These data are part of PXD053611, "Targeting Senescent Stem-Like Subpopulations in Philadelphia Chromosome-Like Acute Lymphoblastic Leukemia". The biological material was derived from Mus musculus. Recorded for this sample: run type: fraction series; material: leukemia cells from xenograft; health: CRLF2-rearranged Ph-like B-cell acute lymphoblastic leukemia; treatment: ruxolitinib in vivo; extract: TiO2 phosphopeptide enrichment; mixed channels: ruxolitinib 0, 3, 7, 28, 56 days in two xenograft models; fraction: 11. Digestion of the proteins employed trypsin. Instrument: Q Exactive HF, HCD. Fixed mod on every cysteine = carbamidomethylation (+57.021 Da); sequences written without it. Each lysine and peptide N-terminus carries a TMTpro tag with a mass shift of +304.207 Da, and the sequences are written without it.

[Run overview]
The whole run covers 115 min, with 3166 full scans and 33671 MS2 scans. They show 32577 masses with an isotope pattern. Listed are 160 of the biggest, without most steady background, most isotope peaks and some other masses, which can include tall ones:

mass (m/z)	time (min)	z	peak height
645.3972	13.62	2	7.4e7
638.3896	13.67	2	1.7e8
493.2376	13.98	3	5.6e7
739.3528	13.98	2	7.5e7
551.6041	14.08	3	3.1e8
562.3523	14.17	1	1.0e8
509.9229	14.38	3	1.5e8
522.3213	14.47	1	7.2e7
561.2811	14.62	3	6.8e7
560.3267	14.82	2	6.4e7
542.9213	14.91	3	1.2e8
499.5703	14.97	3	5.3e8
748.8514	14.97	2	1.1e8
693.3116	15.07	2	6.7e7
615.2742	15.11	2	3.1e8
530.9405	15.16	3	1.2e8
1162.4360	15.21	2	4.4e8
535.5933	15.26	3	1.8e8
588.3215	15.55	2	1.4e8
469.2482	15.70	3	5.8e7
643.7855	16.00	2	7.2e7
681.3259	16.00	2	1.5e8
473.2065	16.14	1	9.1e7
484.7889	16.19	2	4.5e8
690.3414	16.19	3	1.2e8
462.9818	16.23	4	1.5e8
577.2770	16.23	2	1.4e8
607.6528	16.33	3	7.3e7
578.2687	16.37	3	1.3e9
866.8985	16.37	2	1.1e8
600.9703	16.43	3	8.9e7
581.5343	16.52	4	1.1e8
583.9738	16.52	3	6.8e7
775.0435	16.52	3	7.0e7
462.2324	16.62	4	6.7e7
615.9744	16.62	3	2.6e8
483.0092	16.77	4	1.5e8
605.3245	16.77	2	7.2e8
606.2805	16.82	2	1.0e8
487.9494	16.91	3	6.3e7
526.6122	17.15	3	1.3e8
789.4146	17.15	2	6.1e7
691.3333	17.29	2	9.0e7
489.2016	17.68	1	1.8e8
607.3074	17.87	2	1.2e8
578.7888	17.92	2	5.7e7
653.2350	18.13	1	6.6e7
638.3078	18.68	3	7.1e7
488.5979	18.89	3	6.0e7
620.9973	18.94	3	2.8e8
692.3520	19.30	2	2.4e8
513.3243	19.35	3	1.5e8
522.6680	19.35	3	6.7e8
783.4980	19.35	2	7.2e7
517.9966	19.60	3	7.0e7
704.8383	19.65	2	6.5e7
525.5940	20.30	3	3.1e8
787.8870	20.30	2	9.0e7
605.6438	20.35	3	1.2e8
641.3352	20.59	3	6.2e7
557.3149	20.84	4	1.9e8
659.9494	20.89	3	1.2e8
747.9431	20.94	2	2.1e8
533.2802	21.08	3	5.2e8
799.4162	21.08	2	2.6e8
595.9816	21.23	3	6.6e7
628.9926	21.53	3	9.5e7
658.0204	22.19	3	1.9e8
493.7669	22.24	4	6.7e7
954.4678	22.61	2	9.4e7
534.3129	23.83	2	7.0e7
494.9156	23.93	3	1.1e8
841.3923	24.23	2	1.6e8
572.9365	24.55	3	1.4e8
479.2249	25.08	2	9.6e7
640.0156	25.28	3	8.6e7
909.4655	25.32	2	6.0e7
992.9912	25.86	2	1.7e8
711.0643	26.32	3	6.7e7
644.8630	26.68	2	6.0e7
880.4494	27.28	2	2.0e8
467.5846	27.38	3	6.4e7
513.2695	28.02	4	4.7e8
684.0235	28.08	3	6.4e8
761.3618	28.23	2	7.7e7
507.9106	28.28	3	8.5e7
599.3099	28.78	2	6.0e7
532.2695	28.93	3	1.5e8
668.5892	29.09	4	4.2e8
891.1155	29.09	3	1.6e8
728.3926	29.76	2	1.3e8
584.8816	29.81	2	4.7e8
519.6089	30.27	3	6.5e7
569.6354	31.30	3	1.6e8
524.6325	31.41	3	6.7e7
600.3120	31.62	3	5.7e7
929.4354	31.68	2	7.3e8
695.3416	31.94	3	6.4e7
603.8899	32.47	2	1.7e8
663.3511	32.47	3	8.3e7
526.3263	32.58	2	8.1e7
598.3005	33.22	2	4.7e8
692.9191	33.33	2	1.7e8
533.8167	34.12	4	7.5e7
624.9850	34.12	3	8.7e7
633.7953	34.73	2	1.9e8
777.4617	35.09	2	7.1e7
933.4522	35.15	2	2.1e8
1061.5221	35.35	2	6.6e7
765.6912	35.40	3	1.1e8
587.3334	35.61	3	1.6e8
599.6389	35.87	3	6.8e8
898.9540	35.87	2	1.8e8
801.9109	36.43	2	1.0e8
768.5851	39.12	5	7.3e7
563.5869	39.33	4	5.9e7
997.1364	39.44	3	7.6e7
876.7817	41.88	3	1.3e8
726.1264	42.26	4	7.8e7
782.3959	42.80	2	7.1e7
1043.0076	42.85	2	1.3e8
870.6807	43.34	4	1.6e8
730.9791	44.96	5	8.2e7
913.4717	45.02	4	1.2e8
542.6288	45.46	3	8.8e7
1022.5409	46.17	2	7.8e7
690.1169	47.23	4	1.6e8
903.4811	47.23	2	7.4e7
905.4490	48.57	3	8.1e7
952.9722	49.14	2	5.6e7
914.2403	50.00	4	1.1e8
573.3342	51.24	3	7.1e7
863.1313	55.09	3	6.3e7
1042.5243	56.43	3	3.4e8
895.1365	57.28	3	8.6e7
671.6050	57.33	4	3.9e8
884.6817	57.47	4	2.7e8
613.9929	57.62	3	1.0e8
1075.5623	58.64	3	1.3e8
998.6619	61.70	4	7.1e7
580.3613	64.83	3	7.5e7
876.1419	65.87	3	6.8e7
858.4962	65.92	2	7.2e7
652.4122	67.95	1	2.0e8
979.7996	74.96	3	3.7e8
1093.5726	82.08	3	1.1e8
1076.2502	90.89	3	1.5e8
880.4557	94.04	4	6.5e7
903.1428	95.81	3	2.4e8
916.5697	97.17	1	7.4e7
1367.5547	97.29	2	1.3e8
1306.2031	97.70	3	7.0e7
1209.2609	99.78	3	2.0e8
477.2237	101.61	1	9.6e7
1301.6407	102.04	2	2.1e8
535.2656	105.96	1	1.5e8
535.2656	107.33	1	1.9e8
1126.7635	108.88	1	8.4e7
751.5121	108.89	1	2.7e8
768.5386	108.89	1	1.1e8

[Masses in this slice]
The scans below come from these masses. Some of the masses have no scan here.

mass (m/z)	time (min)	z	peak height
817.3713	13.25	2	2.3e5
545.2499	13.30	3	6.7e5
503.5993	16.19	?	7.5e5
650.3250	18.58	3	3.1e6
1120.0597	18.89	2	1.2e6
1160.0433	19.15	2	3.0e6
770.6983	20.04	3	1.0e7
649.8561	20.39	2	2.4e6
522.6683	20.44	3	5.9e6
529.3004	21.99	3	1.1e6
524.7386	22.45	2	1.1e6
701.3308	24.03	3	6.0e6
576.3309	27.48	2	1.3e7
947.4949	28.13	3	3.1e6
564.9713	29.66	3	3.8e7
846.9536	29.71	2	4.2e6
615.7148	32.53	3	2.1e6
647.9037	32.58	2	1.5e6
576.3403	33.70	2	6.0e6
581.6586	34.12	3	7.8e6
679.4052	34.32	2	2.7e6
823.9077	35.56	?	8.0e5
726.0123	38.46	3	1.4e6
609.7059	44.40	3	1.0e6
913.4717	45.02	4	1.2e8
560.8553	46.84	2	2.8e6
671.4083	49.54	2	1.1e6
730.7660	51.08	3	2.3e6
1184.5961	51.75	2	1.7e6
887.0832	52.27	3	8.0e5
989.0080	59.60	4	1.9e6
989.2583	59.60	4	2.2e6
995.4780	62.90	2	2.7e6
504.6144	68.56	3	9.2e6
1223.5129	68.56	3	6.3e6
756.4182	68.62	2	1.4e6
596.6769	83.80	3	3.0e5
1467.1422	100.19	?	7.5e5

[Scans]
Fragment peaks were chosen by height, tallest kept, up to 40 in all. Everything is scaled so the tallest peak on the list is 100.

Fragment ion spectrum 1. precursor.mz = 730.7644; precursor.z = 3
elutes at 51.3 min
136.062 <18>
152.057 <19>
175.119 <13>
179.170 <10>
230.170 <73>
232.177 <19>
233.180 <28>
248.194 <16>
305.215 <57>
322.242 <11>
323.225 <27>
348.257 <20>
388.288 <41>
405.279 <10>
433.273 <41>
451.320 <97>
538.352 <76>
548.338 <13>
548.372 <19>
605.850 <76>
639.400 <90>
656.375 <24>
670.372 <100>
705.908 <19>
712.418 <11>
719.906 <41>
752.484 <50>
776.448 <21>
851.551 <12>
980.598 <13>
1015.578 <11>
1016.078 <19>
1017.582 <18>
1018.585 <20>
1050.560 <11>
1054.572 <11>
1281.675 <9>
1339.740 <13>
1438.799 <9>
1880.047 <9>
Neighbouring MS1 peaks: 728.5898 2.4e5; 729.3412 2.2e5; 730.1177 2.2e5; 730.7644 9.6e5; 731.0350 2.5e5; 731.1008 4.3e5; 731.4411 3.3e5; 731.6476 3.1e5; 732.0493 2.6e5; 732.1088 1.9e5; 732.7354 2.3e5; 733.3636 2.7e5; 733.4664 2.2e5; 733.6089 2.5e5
Peak identities:
305.215,intact tag
405.279,a1
433.273,b1
451.320,y1
538.352,y2
548.338,b4 2+
605.850,b5 2+
639.400,y3
670.372,b6 2+
719.906,b7 2+
752.484,y4
776.448,b8 2+
851.551,y5
980.598,y6
1339.740,b6
1438.799,b7
Putative peptide: QKTEDEVLTSK - 0.99

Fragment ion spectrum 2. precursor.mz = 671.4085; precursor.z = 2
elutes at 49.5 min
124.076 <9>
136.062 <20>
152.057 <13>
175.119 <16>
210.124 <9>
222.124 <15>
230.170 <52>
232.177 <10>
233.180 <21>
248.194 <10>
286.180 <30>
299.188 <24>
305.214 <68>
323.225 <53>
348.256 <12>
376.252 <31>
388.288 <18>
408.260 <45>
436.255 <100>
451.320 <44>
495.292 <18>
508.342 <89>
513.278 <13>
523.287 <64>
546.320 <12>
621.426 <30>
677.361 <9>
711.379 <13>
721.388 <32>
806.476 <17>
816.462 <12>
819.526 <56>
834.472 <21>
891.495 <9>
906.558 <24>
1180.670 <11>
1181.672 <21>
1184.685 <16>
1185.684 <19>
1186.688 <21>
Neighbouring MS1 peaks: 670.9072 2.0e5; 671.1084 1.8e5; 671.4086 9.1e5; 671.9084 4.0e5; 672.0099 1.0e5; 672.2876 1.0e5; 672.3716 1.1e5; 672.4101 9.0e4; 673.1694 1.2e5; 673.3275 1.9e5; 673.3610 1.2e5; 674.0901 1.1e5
Peak identities:
305.214,intact tag
408.260,a1
436.255,b1
451.320,y1
495.292,a2
508.342,y2
523.287,b2
621.426,y3
721.388,b4
806.476,a5
816.462,b5-H2O
819.526,y5
834.472,b5
891.495,b6
906.558,y6
Putative peptide: MSPTIGK - 0.99

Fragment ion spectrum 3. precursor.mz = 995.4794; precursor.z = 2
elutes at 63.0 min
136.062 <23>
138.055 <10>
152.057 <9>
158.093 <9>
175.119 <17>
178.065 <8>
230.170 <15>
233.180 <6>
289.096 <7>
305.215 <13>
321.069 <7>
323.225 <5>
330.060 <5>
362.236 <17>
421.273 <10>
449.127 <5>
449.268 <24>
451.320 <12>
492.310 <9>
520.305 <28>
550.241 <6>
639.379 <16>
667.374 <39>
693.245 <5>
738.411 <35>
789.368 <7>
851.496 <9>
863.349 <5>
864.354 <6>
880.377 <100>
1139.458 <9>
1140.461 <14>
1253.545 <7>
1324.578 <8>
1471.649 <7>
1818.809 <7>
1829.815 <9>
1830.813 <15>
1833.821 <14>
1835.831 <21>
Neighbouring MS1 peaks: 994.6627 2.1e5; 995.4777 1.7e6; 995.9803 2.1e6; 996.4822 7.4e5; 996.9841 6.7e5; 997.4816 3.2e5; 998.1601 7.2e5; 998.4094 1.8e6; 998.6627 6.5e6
Peak identities:
158.093,y1-NH3
175.119,y1
289.096,internal CQ
305.215,intact tag
321.069,internal CC
362.236,b1
421.273,a2
449.127,internal CCQ
449.268,b2
492.310,a3
520.305,b3
550.241,y4
639.379,a4
667.374,b4
693.245,y5-NH3
738.411,b5
851.496,b6
863.349,y7-NH3
880.377,y7
1139.458,y10
Putative peptide: GSAFAIGSDGLCCQSR - 0.99

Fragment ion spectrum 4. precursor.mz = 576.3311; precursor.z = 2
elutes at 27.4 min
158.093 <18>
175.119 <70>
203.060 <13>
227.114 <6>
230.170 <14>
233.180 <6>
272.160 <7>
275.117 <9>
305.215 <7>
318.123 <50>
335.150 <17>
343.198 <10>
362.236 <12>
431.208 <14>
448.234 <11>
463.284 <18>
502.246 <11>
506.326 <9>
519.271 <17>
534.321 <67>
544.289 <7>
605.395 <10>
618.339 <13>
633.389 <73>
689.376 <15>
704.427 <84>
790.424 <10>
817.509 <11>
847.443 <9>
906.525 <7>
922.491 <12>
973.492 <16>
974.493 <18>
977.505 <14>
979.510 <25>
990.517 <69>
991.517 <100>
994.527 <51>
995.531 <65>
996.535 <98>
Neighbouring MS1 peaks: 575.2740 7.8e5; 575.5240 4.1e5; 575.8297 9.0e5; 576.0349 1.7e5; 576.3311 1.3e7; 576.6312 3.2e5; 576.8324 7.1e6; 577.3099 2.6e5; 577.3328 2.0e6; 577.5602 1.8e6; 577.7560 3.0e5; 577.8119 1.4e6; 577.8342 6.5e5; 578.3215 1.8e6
Peak identities:
158.093,y1-NH3
175.119,y1
272.160,internal TAV
305.215,intact tag
318.123,y2-NH3
335.150,y2
343.198,internal TAVA
362.236,b1
431.208,y3-NH3
448.234,y3
463.284,b2
502.246,y4-NH3
506.326,a3
519.271,y4
534.321,b3
605.395,a4
618.339,y5
633.389,b4
689.376,y6
704.427,b5
790.424,y7
817.509,b6
Putative peptide: GTAVAICR - 0.99

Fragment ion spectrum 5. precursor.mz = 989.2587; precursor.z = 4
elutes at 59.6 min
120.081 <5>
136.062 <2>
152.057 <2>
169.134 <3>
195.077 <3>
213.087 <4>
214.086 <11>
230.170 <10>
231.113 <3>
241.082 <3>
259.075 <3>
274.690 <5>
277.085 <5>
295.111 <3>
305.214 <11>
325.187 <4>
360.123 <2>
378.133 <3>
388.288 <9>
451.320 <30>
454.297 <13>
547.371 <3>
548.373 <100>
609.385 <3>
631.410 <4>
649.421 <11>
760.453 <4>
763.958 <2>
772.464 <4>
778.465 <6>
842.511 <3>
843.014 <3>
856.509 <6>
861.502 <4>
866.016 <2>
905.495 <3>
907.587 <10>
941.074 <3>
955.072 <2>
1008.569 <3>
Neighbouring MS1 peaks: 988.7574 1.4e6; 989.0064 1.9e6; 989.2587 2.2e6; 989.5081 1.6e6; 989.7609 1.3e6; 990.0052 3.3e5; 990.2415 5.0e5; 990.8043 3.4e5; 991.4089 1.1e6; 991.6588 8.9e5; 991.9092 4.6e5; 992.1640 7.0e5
Peak identities:
120.081,imm F
259.075,internal M(ox)E-H2O
274.690,y2 2+
277.085,internal M(ox)E
295.111,internal FM(ox)
305.214,intact tag
325.187,internal PVQ
360.123,internal M(ox)ET-H2O
378.133,internal M(ox)ET
451.320,y1
454.297,b3-H3PO4 2+
548.373,y2
609.385,b6-H3PO4 2+
631.410,y3-H2O
649.421,y3
760.453,y4-H2O
772.464,b10-H3PO4 2+
778.465,y4
856.509,b12-H3PO4 2+
861.502,y5-CH4SO
905.495,b12 2+
907.587,b3-H3PO4
1008.569,y6-CH4SO
Putative peptide: TKS(ph)PGRAPGTPAPVQEENDSTAFM(ox)ETPK picked at isotope +2 - 0.80 or T(ph)KSPGRAPGTPAPVQEENDSTAFM(ox)ETPK picked at isotope +2 - 0.10
These differ only in where the modification sits.

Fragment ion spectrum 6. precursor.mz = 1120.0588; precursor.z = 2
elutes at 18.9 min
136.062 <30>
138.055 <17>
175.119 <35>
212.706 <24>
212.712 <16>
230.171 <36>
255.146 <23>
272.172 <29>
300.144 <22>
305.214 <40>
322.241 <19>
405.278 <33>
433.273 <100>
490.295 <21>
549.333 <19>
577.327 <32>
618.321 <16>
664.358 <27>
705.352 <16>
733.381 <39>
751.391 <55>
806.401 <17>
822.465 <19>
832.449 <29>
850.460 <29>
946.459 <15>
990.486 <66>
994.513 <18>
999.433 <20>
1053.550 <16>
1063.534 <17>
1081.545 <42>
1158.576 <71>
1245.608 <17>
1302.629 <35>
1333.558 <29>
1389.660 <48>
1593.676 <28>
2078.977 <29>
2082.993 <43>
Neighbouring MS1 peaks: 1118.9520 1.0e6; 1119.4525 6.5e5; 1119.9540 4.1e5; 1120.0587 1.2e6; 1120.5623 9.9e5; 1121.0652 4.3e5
Peak identities:
175.119,y1
255.146,y2-NH3
272.172,y2
305.214,intact tag
405.278,a1
433.273,b1
490.295,b2
549.333,a3
577.327,b3
618.321,y6
664.358,b4
705.352,y7
733.381,b5-H2O
751.391,b5
806.401,y8
822.465,a6
832.449,b6-H2O
850.460,b6
990.486,y10
994.513,b8
1053.550,a9
1063.534,b9-H2O
1081.545,b9
1158.576,y12
1245.608,y13
1302.629,y14
1389.660,y15
Putative peptide: QGSSSVSGSPAPSTSGTSTPR - 0.99

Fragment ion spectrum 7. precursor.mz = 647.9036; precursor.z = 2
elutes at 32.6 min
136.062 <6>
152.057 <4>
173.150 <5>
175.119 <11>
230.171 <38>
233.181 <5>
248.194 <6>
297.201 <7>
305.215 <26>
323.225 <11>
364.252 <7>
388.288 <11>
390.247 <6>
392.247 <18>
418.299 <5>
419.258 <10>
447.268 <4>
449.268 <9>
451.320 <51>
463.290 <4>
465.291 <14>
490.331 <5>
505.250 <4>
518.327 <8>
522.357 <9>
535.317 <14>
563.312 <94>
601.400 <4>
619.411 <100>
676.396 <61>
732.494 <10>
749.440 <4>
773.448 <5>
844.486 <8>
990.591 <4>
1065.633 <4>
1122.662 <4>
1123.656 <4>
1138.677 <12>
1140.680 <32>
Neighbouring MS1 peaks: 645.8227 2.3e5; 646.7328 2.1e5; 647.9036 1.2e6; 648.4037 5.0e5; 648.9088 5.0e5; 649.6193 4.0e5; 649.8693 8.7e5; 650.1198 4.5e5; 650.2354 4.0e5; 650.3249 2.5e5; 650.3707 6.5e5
Peak identities:
305.215,intact tag
364.252,a1
392.247,b1
449.268,b2
451.320,y1
522.357,y2
535.317,a3
563.312,b3
601.400,y3-H2O
619.411,y3
676.396,b4
732.494,y4
773.448,b5
844.486,b6
Putative peptide: SGNLPAK - 0.99

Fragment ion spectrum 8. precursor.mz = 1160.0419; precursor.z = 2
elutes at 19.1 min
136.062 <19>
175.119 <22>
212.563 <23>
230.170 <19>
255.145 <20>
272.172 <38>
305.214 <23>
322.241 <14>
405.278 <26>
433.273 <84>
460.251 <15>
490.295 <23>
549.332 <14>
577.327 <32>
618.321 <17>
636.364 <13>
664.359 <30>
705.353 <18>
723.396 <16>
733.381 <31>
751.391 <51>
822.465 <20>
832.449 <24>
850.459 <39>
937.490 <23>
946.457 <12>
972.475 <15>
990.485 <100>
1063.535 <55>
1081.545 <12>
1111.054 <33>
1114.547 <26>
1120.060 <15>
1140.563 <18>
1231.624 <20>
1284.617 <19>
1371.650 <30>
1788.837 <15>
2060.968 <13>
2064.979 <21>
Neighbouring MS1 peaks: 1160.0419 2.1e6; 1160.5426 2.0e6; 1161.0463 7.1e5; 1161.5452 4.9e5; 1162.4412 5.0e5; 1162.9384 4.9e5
Peak identities:
175.119,y1
255.145,y2-NH3
272.172,y2
305.214,intact tag
405.278,a1
433.273,b1
460.251,y4
490.295,b2
549.332,a3
577.327,b3
618.321,y6
636.364,a4
664.359,b4
705.353,y7
723.396,a5
733.381,b5-H2O
751.391,b5
822.465,a6
832.449,b6-H2O
850.459,b6
937.490,b7
972.475,y10-H3PO4
1063.535,b9-H2O
1081.545,b9
1111.054,p-H3PO4 2+
1140.563,y12-H3PO4
1231.624,b11-H2O
1284.617,y14-H3PO4
1371.650,y15-H3PO4
1788.837,y20-H3PO4
Putative peptide: QGSSSVSGSPAPS(ph)TSGTSTPR - 0.40 or QGSSSVSGSPAPST(ph)SGTSTPR - 0.40 or QGSSSVSGS(ph)PAPSTSGTSTPR - 0.10 or QGSSSVSGSPAPSTS(ph)GTSTPR - 0.05
These differ only in where the modification sits.

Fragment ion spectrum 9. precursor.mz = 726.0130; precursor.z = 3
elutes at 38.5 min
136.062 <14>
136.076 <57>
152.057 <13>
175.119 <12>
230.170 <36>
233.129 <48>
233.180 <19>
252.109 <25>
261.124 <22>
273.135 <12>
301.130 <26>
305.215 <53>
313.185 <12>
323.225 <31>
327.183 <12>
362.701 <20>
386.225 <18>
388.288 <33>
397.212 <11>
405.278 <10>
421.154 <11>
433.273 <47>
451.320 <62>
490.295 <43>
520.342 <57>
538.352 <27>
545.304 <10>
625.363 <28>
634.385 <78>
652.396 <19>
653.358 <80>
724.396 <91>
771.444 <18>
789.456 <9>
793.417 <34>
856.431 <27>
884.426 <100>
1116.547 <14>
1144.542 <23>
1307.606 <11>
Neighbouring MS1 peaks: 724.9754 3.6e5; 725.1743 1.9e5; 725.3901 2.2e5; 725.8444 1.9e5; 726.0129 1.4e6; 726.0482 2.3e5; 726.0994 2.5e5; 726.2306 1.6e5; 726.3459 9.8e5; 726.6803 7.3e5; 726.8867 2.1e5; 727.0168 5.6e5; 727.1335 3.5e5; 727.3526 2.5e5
Peak identities:
136.076,imm Y
233.129,internal PY-CO
252.109,internal HN
261.124,internal PY
273.135,internal YH-CO
301.130,internal YH
305.215,intact tag
386.225,y4-H3PO4 2+
405.278,a1
421.154,internal CPY
433.273,b1
451.320,y1
490.295,b2
520.342,y2-H3PO4
625.363,a3
634.385,y3-H3PO4
653.358,b3
724.396,b4
771.444,y4-H3PO4
856.431,a5
884.426,b5
1116.547,a7
1144.542,b7
1307.606,b8
Putative peptide: QGYACPYYHNS(ph)K - 0.98

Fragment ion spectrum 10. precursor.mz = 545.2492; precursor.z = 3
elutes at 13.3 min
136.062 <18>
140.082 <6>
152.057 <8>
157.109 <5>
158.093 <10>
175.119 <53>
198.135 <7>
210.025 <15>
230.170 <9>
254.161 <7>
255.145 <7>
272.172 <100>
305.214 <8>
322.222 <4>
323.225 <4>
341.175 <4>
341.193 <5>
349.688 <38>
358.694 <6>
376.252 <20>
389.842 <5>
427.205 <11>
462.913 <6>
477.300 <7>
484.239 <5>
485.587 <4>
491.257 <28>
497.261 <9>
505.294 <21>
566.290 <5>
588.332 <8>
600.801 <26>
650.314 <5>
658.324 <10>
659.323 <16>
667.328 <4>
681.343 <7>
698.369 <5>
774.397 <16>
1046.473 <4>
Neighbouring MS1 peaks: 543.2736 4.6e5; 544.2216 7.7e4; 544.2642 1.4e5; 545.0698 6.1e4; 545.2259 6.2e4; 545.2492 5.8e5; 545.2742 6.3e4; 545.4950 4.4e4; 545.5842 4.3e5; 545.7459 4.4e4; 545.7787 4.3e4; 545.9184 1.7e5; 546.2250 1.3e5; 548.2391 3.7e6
Peak identities:
157.109,y1-H2O
158.093,y1-NH3
175.119,y1
254.161,y2-H2O
255.145,y2-NH3
272.172,y2
305.214,intact tag
341.193,y3-H3PO4
349.688,y6-H3PO4 2+
376.252,b1
477.300,a2
505.294,b2
588.332,b3-CH4SO
698.369,y6-H3PO4
774.397,b5-CH4SO
Putative peptide: AEM(ox)ADSNRS(ph)PR - 0.95

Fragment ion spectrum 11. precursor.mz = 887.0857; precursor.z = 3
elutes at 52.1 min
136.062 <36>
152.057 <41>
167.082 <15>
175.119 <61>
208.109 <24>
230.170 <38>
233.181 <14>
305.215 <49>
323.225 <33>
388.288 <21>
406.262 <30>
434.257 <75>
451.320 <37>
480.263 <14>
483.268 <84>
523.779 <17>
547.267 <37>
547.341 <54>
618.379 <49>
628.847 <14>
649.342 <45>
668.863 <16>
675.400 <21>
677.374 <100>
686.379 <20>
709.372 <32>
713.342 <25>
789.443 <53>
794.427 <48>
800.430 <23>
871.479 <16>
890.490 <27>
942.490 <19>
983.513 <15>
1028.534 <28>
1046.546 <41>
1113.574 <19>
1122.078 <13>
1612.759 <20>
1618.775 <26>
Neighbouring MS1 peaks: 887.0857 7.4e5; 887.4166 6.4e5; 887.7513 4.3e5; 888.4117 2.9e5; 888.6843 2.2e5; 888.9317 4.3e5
Peak identities:
175.119,y1
305.215,intact tag
406.262,a1
434.257,b1
483.268,y4-CH4SO
547.267,y4
547.341,b2
618.379,b3
675.400,b4
709.372,y13-H3PO4 2+
713.342,y6-H3PO4
789.443,b5
890.490,b6
1046.546,b8-H3PO4
1618.775,b13-NH3
Putative peptide: ELAGNTS(ph)SPPLSPGRPS(ph)PM(ox)QR - 0.50 or ELAGNTSS(ph)PPLSPGRPS(ph)PM(ox)QR - 0.40
These differ only in where the modification sits.

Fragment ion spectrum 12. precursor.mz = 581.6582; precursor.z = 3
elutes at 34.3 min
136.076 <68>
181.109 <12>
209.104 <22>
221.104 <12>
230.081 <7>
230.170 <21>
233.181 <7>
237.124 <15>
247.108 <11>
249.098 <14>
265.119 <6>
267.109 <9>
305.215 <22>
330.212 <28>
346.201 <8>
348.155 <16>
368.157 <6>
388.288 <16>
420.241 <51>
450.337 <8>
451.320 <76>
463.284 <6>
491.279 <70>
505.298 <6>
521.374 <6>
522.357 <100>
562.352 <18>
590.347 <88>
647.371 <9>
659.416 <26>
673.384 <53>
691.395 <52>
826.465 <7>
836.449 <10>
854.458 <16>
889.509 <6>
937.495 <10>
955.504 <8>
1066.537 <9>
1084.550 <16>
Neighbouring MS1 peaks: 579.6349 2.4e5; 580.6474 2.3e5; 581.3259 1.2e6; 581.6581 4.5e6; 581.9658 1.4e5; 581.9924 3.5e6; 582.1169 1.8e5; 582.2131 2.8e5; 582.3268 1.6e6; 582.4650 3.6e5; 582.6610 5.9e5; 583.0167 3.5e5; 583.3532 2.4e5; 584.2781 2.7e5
Peak identities:
136.076,imm Y
181.109,internal HA-CO
209.104,internal HA
237.124,internal TY-CO
247.108,internal TY-H2O
249.098,internal EH-H2O
265.119,internal TY
267.109,internal EH
305.215,intact tag
330.212,y3 2+
368.157,internal TEH
420.241,b1
451.320,y1
463.284,a2
491.279,b2
522.357,y2
562.352,a3
590.347,b3
659.416,y3
673.384,b4-H2O
691.395,b4
826.465,a5
836.449,b5-H2O
854.458,b5
889.509,y5
937.495,b6-H2O
955.504,b6
1066.537,b7-H2O
1084.550,b7
Putative peptide: DAVTYTEHAK - 0.99

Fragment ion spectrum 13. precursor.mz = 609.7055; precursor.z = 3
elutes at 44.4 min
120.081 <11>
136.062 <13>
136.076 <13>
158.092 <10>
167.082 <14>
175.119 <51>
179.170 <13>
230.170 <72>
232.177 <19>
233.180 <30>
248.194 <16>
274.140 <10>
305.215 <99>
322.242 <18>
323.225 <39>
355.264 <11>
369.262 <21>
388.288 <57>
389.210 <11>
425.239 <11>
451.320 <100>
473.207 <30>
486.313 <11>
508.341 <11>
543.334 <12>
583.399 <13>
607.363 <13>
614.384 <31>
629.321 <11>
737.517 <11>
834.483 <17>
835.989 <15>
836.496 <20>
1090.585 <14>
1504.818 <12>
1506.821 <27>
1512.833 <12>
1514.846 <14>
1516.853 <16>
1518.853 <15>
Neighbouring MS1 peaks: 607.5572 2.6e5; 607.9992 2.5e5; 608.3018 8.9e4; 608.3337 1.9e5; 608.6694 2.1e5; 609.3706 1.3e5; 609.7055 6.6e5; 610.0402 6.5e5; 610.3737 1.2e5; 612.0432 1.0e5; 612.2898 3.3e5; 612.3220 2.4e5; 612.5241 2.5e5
Peak identities:
120.081,imm F
136.076,imm Y
305.215,intact tag
369.262,b1 2+
451.320,y1
486.313,b3 2+
543.334,b4 2+
607.363,b5 2+
614.384,y2
737.517,b1
1090.585,y6
Putative peptide: KFSNQYK - 0.99

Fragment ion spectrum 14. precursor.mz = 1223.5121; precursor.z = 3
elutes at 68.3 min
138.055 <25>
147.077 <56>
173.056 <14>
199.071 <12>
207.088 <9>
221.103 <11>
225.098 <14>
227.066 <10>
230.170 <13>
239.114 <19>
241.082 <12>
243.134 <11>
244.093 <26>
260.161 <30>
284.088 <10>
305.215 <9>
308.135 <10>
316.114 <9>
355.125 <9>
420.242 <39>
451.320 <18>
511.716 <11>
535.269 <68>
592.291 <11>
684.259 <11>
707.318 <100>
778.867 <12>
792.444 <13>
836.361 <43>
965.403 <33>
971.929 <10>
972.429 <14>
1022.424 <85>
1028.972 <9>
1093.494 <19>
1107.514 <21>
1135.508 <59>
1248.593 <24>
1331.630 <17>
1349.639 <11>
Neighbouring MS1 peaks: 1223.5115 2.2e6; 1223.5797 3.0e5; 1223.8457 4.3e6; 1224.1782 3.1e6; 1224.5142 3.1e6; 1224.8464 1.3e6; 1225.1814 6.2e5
Peak identities:
147.077,y1
173.056,internal DG
207.088,internal HS-H2O
221.103,internal TH-H2O
225.098,internal HS
239.114,internal TH
243.134,y2-NH3
244.093,internal QD
260.161,y2
305.215,intact tag
316.114,internal EEG
420.242,b1
535.269,b2
592.291,b3
707.318,b4
836.361,b5
965.403,b6
971.929,b15-H3PO4 2+
972.429,b15-H3PO4 2+ isotope
1022.424,b7
1107.514,a8
1135.508,b8
1248.593,b9
1331.630,b10-H2O
1349.639,b10
Putative peptide: DDGDEEGLLTHS(ph)EEELEHSQDTDAEDGALQ - 0.75 or DDGDEEGLLTHSEEELEHS(ph)QDTDAEDGALQ - 0.10 or DDGDEEGLLTHSEEELEHSQDT(ph)DAEDGALQ - 0.05
These differ only in where the modification sits.

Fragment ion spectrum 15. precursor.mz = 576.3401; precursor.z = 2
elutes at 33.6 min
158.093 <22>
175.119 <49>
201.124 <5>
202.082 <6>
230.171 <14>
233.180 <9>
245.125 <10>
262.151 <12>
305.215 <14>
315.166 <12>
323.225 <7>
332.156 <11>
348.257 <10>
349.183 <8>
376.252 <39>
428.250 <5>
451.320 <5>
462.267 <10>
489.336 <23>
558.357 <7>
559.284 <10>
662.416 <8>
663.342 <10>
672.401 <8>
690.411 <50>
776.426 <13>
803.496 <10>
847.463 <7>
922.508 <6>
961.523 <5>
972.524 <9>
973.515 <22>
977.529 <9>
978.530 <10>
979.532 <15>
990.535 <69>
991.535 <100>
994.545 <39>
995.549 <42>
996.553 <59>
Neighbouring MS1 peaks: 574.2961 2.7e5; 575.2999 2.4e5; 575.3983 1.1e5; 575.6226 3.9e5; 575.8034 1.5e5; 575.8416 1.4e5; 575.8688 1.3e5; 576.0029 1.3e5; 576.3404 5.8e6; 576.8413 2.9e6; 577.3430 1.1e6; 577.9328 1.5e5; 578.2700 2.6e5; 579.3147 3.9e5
Peak identities:
158.093,y1-NH3
175.119,y1
245.125,y2-NH3
262.151,y2
305.215,intact tag
315.166,internal LSN
332.156,y3-NH3
348.257,a1
349.183,y3
376.252,b1
428.250,internal LSNL
462.267,y4
489.336,b2
558.357,b3-H2O
559.284,y5-NH3
662.416,a4
663.342,y6
672.401,b4-H2O
690.411,b4
776.426,y7
803.496,b5
Putative peptide: ALSNLSSR - 0.99

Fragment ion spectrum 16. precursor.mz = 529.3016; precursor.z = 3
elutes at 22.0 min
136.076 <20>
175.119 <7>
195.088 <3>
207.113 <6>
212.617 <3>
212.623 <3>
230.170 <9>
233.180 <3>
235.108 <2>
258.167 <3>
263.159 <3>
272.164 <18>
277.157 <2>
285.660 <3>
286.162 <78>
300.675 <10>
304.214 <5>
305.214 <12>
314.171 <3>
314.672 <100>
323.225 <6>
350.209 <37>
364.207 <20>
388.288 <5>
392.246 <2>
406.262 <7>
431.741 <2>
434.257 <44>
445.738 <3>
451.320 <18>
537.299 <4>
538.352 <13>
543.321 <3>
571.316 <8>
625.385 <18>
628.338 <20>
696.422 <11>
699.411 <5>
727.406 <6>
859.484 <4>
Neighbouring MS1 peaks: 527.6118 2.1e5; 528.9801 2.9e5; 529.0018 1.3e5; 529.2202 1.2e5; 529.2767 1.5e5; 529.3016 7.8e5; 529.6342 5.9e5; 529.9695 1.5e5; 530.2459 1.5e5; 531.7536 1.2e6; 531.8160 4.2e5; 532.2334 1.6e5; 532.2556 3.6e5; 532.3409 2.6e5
Peak identities:
136.076,imm Y
195.088,internal HG
207.113,internal YA-CO
235.108,internal YA
277.157,b2-H2O 2+
286.162,b2 2+
305.214,intact tag
314.672,b3 2+
364.207,b4 2+
406.262,a1
434.257,b1
445.738,b5 2+
451.320,y1
538.352,y2
543.321,a2
571.316,b2
625.385,y3
628.338,b3
696.422,y4
699.411,a4
727.406,b4
859.484,y5
Putative peptide: EHGVYASSK - 0.99

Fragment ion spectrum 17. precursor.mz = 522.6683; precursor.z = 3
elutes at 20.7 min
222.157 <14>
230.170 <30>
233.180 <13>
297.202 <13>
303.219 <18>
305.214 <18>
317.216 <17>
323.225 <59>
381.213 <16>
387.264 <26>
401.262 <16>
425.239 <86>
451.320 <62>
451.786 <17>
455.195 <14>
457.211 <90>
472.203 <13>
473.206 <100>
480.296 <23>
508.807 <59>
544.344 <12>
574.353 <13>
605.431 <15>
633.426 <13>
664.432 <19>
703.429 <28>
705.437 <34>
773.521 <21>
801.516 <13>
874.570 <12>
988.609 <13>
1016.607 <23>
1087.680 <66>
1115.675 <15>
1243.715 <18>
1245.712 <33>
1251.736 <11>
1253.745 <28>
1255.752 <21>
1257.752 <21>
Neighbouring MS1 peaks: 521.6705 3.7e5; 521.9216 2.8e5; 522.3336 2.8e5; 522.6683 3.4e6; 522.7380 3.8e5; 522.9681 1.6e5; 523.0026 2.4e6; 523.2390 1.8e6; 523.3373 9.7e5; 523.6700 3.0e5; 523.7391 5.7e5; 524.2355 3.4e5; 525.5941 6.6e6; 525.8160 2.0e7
Peak identities: none made
Putative peptide: not identified

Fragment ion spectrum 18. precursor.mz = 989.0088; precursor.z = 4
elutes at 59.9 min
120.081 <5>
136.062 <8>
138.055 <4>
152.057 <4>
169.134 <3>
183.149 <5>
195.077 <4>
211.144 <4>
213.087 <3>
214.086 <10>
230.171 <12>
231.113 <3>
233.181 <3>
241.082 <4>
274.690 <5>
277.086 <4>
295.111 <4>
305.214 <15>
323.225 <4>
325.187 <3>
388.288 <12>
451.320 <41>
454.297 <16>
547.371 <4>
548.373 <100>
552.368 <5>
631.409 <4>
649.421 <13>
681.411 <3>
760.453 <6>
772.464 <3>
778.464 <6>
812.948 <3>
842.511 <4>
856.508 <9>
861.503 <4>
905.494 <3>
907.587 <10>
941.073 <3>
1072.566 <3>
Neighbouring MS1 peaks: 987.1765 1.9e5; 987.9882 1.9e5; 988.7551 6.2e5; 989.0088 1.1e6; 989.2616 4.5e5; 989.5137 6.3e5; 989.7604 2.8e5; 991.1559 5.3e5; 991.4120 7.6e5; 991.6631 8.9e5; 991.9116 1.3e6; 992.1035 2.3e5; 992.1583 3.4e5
Peak identities:
120.081,imm F
274.690,y2 2+
277.086,internal M(ox)E
295.111,internal FM(ox)
305.214,intact tag
325.187,internal PVQ
451.320,y1
454.297,b3-H3PO4 2+
548.373,y2
631.409,y3-H2O
649.421,y3
760.453,y4-H2O
772.464,b10-H3PO4 2+
778.464,y4
856.508,b12-H3PO4 2+
861.503,y5-CH4SO
905.494,b12 2+
907.587,b3-H3PO4
1072.566,y6
Putative peptide: TKS(ph)PGRAPGTPAPVQEENDSTAFM(ox)ETPK picked at isotope +1 - 0.70 or T(ph)KSPGRAPGTPAPVQEENDSTAFM(ox)ETPK picked at isotope +1 - 0.10
These differ only in where the modification sits.

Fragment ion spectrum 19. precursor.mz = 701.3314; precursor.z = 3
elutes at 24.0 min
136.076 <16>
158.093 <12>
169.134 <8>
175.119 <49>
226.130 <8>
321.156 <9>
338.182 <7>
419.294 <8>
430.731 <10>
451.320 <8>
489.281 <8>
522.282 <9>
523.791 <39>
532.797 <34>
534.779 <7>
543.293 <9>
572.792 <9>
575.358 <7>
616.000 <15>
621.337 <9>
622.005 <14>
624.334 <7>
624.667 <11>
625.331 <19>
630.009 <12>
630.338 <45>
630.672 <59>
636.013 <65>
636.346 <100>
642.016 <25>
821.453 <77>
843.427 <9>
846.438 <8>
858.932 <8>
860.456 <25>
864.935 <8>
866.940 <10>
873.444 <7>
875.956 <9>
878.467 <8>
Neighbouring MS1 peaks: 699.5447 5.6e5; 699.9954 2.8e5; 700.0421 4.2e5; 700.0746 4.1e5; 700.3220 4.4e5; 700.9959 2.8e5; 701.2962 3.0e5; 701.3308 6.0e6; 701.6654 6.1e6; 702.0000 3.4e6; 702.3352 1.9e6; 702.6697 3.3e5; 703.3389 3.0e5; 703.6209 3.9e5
Peak identities:
136.076,imm Y
158.093,y1-NH3
175.119,y1
321.156,y2-NH3
338.182,y2
430.731,b5-H3PO4 2+
489.281,y8 2+
523.791,y9-H3PO4 2+
575.358,b2
625.331,y5
821.453,y7
860.456,b5-H3PO4
Putative peptide: RNS(ph)TDS(ph)RPVSVTYR - 0.70 or RNST(ph)DS(ph)RPVSVTYR - 0.25
These differ only in where the modification sits.

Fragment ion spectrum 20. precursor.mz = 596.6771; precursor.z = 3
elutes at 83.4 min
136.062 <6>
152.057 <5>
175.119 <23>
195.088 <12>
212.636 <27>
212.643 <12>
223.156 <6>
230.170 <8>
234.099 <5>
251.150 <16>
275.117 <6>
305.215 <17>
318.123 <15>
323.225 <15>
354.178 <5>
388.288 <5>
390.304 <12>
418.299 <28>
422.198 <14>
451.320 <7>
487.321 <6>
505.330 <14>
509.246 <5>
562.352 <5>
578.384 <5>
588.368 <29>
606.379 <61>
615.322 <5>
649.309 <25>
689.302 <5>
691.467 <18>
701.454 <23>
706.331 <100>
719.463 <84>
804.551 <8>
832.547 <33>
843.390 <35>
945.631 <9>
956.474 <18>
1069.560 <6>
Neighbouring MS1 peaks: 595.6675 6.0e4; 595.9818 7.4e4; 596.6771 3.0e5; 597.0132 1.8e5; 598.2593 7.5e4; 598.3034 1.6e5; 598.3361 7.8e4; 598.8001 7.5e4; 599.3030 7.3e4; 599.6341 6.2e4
Peak identities:
175.119,y1
195.088,internal HG
223.156,internal LH-CO
251.150,internal LH
305.215,intact tag
318.123,y2-NH3
390.304,a1
418.299,b1
422.198,y8 2+
487.321,b2-H2O
505.330,b2
578.384,a3
588.368,b3-H2O
606.379,b3
649.309,y6
689.302,y7-NH3
691.467,a4
701.454,b4-H2O
706.331,y7
719.463,b4
804.551,a5
832.547,b5
843.390,y8
945.631,b6
956.474,y9
1069.560,y10
Putative peptide: LSTLILHGGGTVCR - 0.99

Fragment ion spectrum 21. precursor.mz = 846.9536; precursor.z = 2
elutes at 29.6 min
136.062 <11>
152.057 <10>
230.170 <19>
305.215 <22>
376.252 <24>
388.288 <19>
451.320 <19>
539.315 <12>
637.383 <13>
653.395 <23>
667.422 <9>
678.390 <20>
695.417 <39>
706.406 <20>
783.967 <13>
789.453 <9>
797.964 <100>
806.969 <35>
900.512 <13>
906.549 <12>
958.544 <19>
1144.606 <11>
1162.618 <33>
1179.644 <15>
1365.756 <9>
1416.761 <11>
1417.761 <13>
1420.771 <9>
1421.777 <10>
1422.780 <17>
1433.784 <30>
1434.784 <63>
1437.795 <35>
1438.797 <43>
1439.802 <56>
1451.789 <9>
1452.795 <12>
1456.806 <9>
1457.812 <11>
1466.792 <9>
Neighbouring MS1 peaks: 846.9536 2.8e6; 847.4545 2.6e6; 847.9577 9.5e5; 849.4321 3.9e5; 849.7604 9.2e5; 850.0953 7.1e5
Peak identities:
305.215,intact tag
376.252,b1
451.320,y1
539.315,b2
637.383,y3
667.422,a3
678.390,b3-NH3
695.417,b3
706.406,y4-H3PO4
797.964,p-H3PO4 2+
900.512,y6-H3PO4
958.544,b6-H3PO4
1144.606,b8-H3PO4
Putative peptide: AYRPPS(ph)GEK - 0.99

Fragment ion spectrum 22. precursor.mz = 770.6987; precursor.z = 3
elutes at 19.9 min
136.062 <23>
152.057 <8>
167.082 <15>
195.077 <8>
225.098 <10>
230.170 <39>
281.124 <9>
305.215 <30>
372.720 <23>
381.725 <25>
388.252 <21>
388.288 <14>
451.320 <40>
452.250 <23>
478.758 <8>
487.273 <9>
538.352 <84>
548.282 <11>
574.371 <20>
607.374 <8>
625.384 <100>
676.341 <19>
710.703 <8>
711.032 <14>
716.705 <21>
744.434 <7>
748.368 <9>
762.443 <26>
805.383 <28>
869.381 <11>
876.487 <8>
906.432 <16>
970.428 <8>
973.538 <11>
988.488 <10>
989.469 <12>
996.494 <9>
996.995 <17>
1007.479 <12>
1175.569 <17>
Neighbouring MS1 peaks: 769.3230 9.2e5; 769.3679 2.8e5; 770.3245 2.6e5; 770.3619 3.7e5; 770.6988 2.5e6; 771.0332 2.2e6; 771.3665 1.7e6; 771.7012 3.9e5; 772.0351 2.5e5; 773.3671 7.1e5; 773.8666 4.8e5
Peak identities:
225.098,internal HS
305.215,intact tag
372.720,y4-H2O 2+
381.725,y4 2+
451.320,y1
452.250,b1
478.758,y6-NH3 2+
487.273,y6 2+
538.352,y2
548.282,b2-CH4SO
607.374,y3-H2O
625.384,y3
676.341,b3-CH4SO
744.434,y4-H2O
762.443,y4
805.383,b4-CH4SO
869.381,b4
876.487,y5
906.432,b5-CH4SO
970.428,b5
973.538,y6
1007.479,b6-CH4SO
Putative peptide: M(ox)CQETTVS(ph)PNHSSK - 0.80 or M(ox)CQETT(ph)VSPNHSSK - 0.20
These differ only in where the modification sits.

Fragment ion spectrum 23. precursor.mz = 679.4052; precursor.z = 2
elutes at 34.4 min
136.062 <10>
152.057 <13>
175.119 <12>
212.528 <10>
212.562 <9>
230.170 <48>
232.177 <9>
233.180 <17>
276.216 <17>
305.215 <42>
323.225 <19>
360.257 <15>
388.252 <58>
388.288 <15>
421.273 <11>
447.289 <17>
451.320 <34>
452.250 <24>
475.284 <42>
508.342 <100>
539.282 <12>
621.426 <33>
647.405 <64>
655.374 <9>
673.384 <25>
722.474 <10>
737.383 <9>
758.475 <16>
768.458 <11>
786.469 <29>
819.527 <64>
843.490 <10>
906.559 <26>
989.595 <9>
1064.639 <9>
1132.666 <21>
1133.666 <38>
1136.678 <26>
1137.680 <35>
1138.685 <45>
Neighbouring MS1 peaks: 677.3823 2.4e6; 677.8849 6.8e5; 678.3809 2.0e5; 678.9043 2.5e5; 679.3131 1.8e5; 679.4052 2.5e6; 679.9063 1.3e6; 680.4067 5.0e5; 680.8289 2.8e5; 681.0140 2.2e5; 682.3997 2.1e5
Against scan 2, this peptide measures about 15.99 Da heavier. The peaks in common include scan 2's y1, y2, y3, y5 and y6. Moved by the same mass: that scan's b1 to 452.250, b2 to 539.282, b4 to 737.383.
Peak identities:
305.215,intact tag
451.320,y1
452.250,b1
475.284,b2-CH4SO
508.342,y2
539.282,b2
621.426,y3
647.405,p-CH4SO 2+
673.384,b4-CH4SO
722.474,y4
737.383,b4
786.469,b5-CH4SO
819.527,y5
843.490,b6-CH4SO
906.559,y6
Putative peptide: M(ox)SPTIGK - 0.99

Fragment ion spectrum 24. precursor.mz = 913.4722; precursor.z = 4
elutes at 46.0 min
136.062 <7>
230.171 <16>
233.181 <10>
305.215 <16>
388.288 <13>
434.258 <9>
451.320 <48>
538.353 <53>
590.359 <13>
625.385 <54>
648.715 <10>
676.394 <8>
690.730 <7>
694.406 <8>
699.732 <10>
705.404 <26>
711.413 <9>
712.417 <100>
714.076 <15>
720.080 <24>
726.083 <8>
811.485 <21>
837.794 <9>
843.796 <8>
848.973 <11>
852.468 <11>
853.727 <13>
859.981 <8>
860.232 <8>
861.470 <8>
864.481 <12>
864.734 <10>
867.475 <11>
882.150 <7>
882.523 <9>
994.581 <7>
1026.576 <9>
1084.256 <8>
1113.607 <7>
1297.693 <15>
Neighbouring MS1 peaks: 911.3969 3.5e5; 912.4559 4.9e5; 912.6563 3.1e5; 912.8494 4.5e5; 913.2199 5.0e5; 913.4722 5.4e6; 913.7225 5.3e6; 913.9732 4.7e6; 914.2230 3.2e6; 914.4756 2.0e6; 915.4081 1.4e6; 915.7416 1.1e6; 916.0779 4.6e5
Peak identities:
305.215,intact tag
434.258,b1
451.320,y1
538.353,y2
625.385,y3
694.406,y4-H2O
712.417,y4
859.981,y11-H3PO4 2+
Putative peptide: EM(ox)LISRQNDVTPEGFAKES(ph)TSSSK picked at isotope +1 - 0.40 or EM(ox)LISRQNDVT(ph)PEGFAKESTSSSK picked at isotope +1 - 0.25 or EM(ox)LIS(ph)RQNDVTPEGFAKESTSSSK picked at isotope +1 - 0.10 or EM(ox)LISRQNDVTPEGFAKEST(ph)SSSK picked at isotope +1 - 0.05
These differ only in where the modification sits.

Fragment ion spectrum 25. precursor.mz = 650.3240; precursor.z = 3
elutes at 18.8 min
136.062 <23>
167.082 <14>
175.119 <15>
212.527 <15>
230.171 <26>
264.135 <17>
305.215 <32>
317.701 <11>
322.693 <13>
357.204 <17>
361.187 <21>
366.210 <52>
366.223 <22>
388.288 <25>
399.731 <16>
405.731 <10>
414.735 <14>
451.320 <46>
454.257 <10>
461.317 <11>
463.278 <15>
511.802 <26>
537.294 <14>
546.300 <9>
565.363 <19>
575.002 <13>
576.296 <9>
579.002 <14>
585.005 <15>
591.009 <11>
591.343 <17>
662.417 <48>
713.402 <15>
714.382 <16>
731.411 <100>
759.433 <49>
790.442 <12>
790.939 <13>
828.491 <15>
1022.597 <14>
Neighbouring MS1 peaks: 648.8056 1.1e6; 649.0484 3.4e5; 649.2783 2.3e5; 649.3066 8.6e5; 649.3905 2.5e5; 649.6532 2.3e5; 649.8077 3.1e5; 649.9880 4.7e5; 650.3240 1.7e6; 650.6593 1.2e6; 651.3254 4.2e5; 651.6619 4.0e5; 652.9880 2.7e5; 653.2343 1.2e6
Peak identities:
305.215,intact tag
322.693,b3-H2O 2+
366.210,b4-H3PO4 2+
366.223,y4-H3PO4 2+
414.735,b5-H3PO4 2+
451.320,y1
461.317,b1
463.278,y6-H3PO4 2+
511.802,y7-H3PO4 2+
565.363,y2
662.417,y3
731.411,b4-H3PO4
828.491,y5-H3PO4
1022.597,y7-H3PO4
Putative peptide: RNSS(ph)PPPS(ph)PNK - 0.50 or RNS(ph)SPPPS(ph)PNK - 0.50
These differ only in where the modification sits.

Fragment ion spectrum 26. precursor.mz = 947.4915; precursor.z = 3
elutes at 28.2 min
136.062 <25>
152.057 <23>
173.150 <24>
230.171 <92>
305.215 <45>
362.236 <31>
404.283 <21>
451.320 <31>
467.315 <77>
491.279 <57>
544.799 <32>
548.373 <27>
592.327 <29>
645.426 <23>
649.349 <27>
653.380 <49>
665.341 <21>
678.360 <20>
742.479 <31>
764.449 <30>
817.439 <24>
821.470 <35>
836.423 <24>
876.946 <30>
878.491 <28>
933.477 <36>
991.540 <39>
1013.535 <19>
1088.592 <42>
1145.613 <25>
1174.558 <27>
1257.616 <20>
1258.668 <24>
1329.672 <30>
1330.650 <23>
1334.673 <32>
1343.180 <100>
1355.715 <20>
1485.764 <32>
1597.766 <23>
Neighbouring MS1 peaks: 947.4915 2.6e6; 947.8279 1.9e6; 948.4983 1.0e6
Peak identities:
305.215,intact tag
362.236,b1
451.320,y1
491.279,b2
544.799,y8 2+
592.327,b3
649.349,b4
665.341,b11 2+
678.360,y11 2+
817.439,b6
821.470,y5
876.946,b16 2+
878.491,y6
991.540,y7
1013.535,b8-NH3
1088.592,y8
1145.613,y9
1258.668,y10
1329.672,b11
1355.715,y11
1485.764,b13
Putative peptide: GETGPAGRP(ox)GEVGPP(ox)GPP(ox)GP(ox)AGEK - 0.70

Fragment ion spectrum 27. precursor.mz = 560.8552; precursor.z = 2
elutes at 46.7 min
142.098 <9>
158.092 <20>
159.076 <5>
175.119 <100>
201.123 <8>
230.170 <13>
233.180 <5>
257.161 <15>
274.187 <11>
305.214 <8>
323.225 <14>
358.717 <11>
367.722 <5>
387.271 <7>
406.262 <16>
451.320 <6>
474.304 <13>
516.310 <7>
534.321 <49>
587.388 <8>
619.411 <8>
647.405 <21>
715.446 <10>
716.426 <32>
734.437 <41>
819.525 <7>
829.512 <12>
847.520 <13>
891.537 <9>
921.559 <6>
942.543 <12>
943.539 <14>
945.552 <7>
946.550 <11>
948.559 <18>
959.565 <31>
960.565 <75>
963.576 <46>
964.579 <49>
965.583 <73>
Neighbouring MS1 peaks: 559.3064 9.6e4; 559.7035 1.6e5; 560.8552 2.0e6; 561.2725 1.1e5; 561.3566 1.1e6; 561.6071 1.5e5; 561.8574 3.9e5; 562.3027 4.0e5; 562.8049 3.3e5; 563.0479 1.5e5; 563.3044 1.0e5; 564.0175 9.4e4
Peak identities:
158.092,y1-NH3
175.119,y1
201.123,internal IS
257.161,y2-NH3
274.187,y2
305.214,intact tag
387.271,y3
406.262,b1
474.304,y4
516.310,b2-H2O
534.321,b2
587.388,y5
619.411,a3
647.405,b3
715.446,y6
716.426,b4-H2O
734.437,b4
819.525,a5
829.512,b5-H2O
847.520,b5
Putative peptide: TQISLVR - 0.99

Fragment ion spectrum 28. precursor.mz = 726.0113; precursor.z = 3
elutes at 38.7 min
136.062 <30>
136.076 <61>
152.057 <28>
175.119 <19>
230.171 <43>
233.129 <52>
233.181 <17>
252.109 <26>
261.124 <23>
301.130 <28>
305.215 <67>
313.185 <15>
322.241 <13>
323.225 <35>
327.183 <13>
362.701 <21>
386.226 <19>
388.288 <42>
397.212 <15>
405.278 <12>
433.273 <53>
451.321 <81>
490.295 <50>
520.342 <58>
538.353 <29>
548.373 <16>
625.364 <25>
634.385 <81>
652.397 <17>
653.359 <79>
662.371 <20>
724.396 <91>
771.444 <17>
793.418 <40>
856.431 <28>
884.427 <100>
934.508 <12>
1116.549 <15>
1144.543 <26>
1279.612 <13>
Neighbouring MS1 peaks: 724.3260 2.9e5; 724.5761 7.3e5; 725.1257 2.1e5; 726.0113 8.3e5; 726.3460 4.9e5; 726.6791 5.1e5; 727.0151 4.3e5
The same precursor as scan 9 and at about the same time. Shared peaks include that scan's b1, b2, b3, b4, b5, b7 and y1.
Peak identities:
136.076,imm Y
233.129,internal PY-CO
252.109,internal HN
261.124,internal PY
301.130,internal YH
305.215,intact tag
386.226,y4-H3PO4 2+
405.278,a1
433.273,b1
451.321,y1
490.295,b2
520.342,y2-H3PO4
625.364,a3
634.385,y3-H3PO4
653.359,b3
724.396,b4
771.444,y4-H3PO4
856.431,a5
884.427,b5
934.508,y5-H3PO4
1116.549,a7
1144.543,b7
Putative peptide: QGYACPYYHNS(ph)K - 0.99

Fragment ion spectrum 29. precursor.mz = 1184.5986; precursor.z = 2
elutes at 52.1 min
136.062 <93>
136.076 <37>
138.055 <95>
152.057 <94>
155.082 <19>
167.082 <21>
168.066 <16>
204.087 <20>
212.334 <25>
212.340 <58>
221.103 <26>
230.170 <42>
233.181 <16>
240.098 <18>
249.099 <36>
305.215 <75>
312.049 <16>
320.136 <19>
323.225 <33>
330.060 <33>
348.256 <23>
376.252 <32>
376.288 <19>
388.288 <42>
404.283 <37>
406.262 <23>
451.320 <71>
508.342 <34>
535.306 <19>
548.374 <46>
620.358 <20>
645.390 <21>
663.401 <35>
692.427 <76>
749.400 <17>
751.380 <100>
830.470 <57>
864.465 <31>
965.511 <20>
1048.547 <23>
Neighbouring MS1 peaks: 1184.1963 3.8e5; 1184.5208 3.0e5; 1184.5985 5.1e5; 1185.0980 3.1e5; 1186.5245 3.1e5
Peak identities:
305.215,intact tag
406.262,b1
451.320,y1
508.342,y2
535.306,b2
692.427,y4
751.380,b4
864.465,b5
965.511,b6
1048.547,b7-H2O
Putative peptide: TETDITTVEQSS(ph)PSGK - 0.75 or TETDITTVEQS(ph)SPSGK - 0.15 or TETDITT(ph)VEQSSPSGK - 0.05
These differ only in where the modification sits.

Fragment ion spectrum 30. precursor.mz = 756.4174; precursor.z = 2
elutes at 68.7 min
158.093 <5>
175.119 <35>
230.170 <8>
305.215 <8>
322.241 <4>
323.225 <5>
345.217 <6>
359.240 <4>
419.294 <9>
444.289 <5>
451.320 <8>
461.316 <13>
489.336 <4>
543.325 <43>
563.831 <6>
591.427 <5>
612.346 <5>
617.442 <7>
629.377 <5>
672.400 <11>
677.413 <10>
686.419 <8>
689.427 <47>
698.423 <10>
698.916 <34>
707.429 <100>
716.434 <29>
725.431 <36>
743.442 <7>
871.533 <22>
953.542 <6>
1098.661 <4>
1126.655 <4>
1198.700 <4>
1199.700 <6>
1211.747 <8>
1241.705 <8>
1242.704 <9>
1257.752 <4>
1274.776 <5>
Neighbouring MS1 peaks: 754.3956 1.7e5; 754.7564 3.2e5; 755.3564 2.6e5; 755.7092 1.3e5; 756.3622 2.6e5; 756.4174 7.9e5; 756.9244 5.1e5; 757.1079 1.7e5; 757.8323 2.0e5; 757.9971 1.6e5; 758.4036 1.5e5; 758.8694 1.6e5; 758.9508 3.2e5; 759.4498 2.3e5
Peak identities:
158.093,y1-NH3
175.119,y1
305.215,intact tag
359.240,y3
461.316,b1
543.325,y5
563.831,b8-H3PO4 2+
612.346,y6-H3PO4
672.400,b3-NH3
689.427,b3
707.429,p-H3PO4 2+
725.431,y7-H3PO4
871.533,b5-H3PO4
953.542,y9-H3PO4
1126.655,b8-H3PO4
Putative peptide: RIDIS(ph)PSALR - 0.99

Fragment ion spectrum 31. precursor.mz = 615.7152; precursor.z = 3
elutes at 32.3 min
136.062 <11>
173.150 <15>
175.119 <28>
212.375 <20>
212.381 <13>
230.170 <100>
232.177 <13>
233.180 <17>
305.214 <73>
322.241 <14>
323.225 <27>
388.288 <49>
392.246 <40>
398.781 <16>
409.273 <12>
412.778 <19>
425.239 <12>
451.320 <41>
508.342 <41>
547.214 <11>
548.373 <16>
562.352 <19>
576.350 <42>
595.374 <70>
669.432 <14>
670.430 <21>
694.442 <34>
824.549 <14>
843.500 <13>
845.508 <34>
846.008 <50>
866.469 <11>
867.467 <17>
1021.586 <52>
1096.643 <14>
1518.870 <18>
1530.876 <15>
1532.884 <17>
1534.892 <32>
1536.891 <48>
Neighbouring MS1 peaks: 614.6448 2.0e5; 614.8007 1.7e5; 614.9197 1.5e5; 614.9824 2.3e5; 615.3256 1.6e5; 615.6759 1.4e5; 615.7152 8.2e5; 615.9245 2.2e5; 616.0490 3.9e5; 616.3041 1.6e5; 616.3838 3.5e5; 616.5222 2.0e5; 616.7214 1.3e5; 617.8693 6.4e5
Peak identities:
305.214,intact tag
392.246,b1
412.778,b2 2+
451.320,y1
508.342,y2
576.350,b5 2+
595.374,y3
694.442,y4
824.549,b2
1021.586,y7
Putative peptide: SKPTEVSGK - 0.99

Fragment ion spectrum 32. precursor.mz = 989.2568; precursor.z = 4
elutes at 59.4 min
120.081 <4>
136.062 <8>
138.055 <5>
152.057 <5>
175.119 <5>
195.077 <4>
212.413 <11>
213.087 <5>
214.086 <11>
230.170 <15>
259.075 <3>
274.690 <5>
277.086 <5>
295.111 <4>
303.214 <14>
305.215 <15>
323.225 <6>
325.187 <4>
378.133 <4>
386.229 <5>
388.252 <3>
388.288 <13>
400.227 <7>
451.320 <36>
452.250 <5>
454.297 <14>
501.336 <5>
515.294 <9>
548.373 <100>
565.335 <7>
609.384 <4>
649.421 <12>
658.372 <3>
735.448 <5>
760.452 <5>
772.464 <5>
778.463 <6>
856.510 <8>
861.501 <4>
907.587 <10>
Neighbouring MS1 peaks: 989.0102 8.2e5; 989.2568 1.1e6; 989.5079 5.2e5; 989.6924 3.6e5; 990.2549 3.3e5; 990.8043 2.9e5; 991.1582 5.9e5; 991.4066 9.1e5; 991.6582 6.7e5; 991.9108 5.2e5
Peak identities:
120.081,imm F
259.075,internal M(ox)E-H2O
274.690,y2 2+
277.086,internal M(ox)E
295.111,internal FM(ox)
305.215,intact tag
325.187,internal PVQ
378.133,internal M(ox)ET
451.320,y1
454.297,b3-H3PO4 2+
548.373,y2
609.384,b6-H3PO4 2+
649.421,y3
658.372,b6 2+
760.452,y4-H2O
772.464,b10-H3PO4 2+
778.463,y4
856.510,b12-H3PO4 2+
861.501,y5-CH4SO
907.587,b3-H3PO4
Putative peptide: TKS(ph)PGRAPGTPAPVQEENDSTAFM(ox)ETPK picked at isotope +2 - 0.50 or T(ph)KSPGRAPGTPAPVQEENDSTAFM(ox)ETPK picked at isotope +2 - 0.20 or TKS(ph)PGRAPGTPAP(ox)VQEENDSTAFMETPK picked at isotope +2 - 0.10 or TKS(ph)PGRAPGTPAPVQEEN(deam)DSTAFM(ox)ETPK picked at isotope +1 - 0.05

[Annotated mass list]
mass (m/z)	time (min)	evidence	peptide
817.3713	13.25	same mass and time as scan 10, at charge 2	AEM(ox)ADSNRS(ph)PR
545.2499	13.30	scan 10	AEM(ox)ADSNRS(ph)PR
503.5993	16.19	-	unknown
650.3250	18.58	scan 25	RNSS(ph)PPPS(ph)PNK (site uncertain)
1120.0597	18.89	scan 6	QGSSSVSGSPAPSTSGTSTPR
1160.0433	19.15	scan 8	QGSSSVSGSPAPS(ph)TSGTSTPR (site uncertain)
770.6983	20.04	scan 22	M(ox)CQETTVS(ph)PNHSSK (site uncertain)
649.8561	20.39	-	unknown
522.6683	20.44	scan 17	unknown
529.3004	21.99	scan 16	EHGVYASSK
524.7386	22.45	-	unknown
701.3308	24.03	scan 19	RNS(ph)TDS(ph)RPVSVTYR (site uncertain)
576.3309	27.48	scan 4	GTAVAICR
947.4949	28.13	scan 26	GETGPAGRP(ox)GEVGPP(ox)GPP(ox)GP(ox)AGEK (uncertain)
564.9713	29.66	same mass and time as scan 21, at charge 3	AYRPPS(ph)GEK
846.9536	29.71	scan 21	AYRPPS(ph)GEK
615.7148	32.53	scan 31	SKPTEVSGK
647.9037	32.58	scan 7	SGNLPAK
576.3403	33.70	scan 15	ALSNLSSR
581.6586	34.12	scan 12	DAVTYTEHAK
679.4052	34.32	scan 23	M(ox)SPTIGK
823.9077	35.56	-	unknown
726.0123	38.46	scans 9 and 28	QGYACPYYHNS(ph)K
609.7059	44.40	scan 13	KFSNQYK
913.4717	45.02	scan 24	EM(ox)LISRQNDVTPEGFAKES(ph)TSSSK picked at isotope +1 (only a guess)
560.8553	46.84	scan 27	TQISLVR
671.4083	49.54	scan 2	MSPTIGK
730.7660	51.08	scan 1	QKTEDEVLTSK
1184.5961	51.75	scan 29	TETDITTVEQSS(ph)PSGK (site uncertain)
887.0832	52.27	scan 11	ELAGNTS(ph)SPPLSPGRPS(ph)PM(ox)QR (site uncertain)
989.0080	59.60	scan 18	TKS(ph)PGRAPGTPAPVQEENDSTAFM(ox)ETPK picked at isotope +1 (uncertain)
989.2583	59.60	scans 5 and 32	TKS(ph)PGRAPGTPAPVQEENDSTAFM(ox)ETPK picked at isotope +2 (site uncertain)
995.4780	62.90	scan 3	GSAFAIGSDGLCCQSR
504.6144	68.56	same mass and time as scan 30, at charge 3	RIDIS(ph)PSALR
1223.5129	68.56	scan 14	DDGDEEGLLTHS(ph)EEELEHSQDTDAEDGALQ (site uncertain)
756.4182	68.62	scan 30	RIDIS(ph)PSALR
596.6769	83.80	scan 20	LSTLILHGGGTVCR
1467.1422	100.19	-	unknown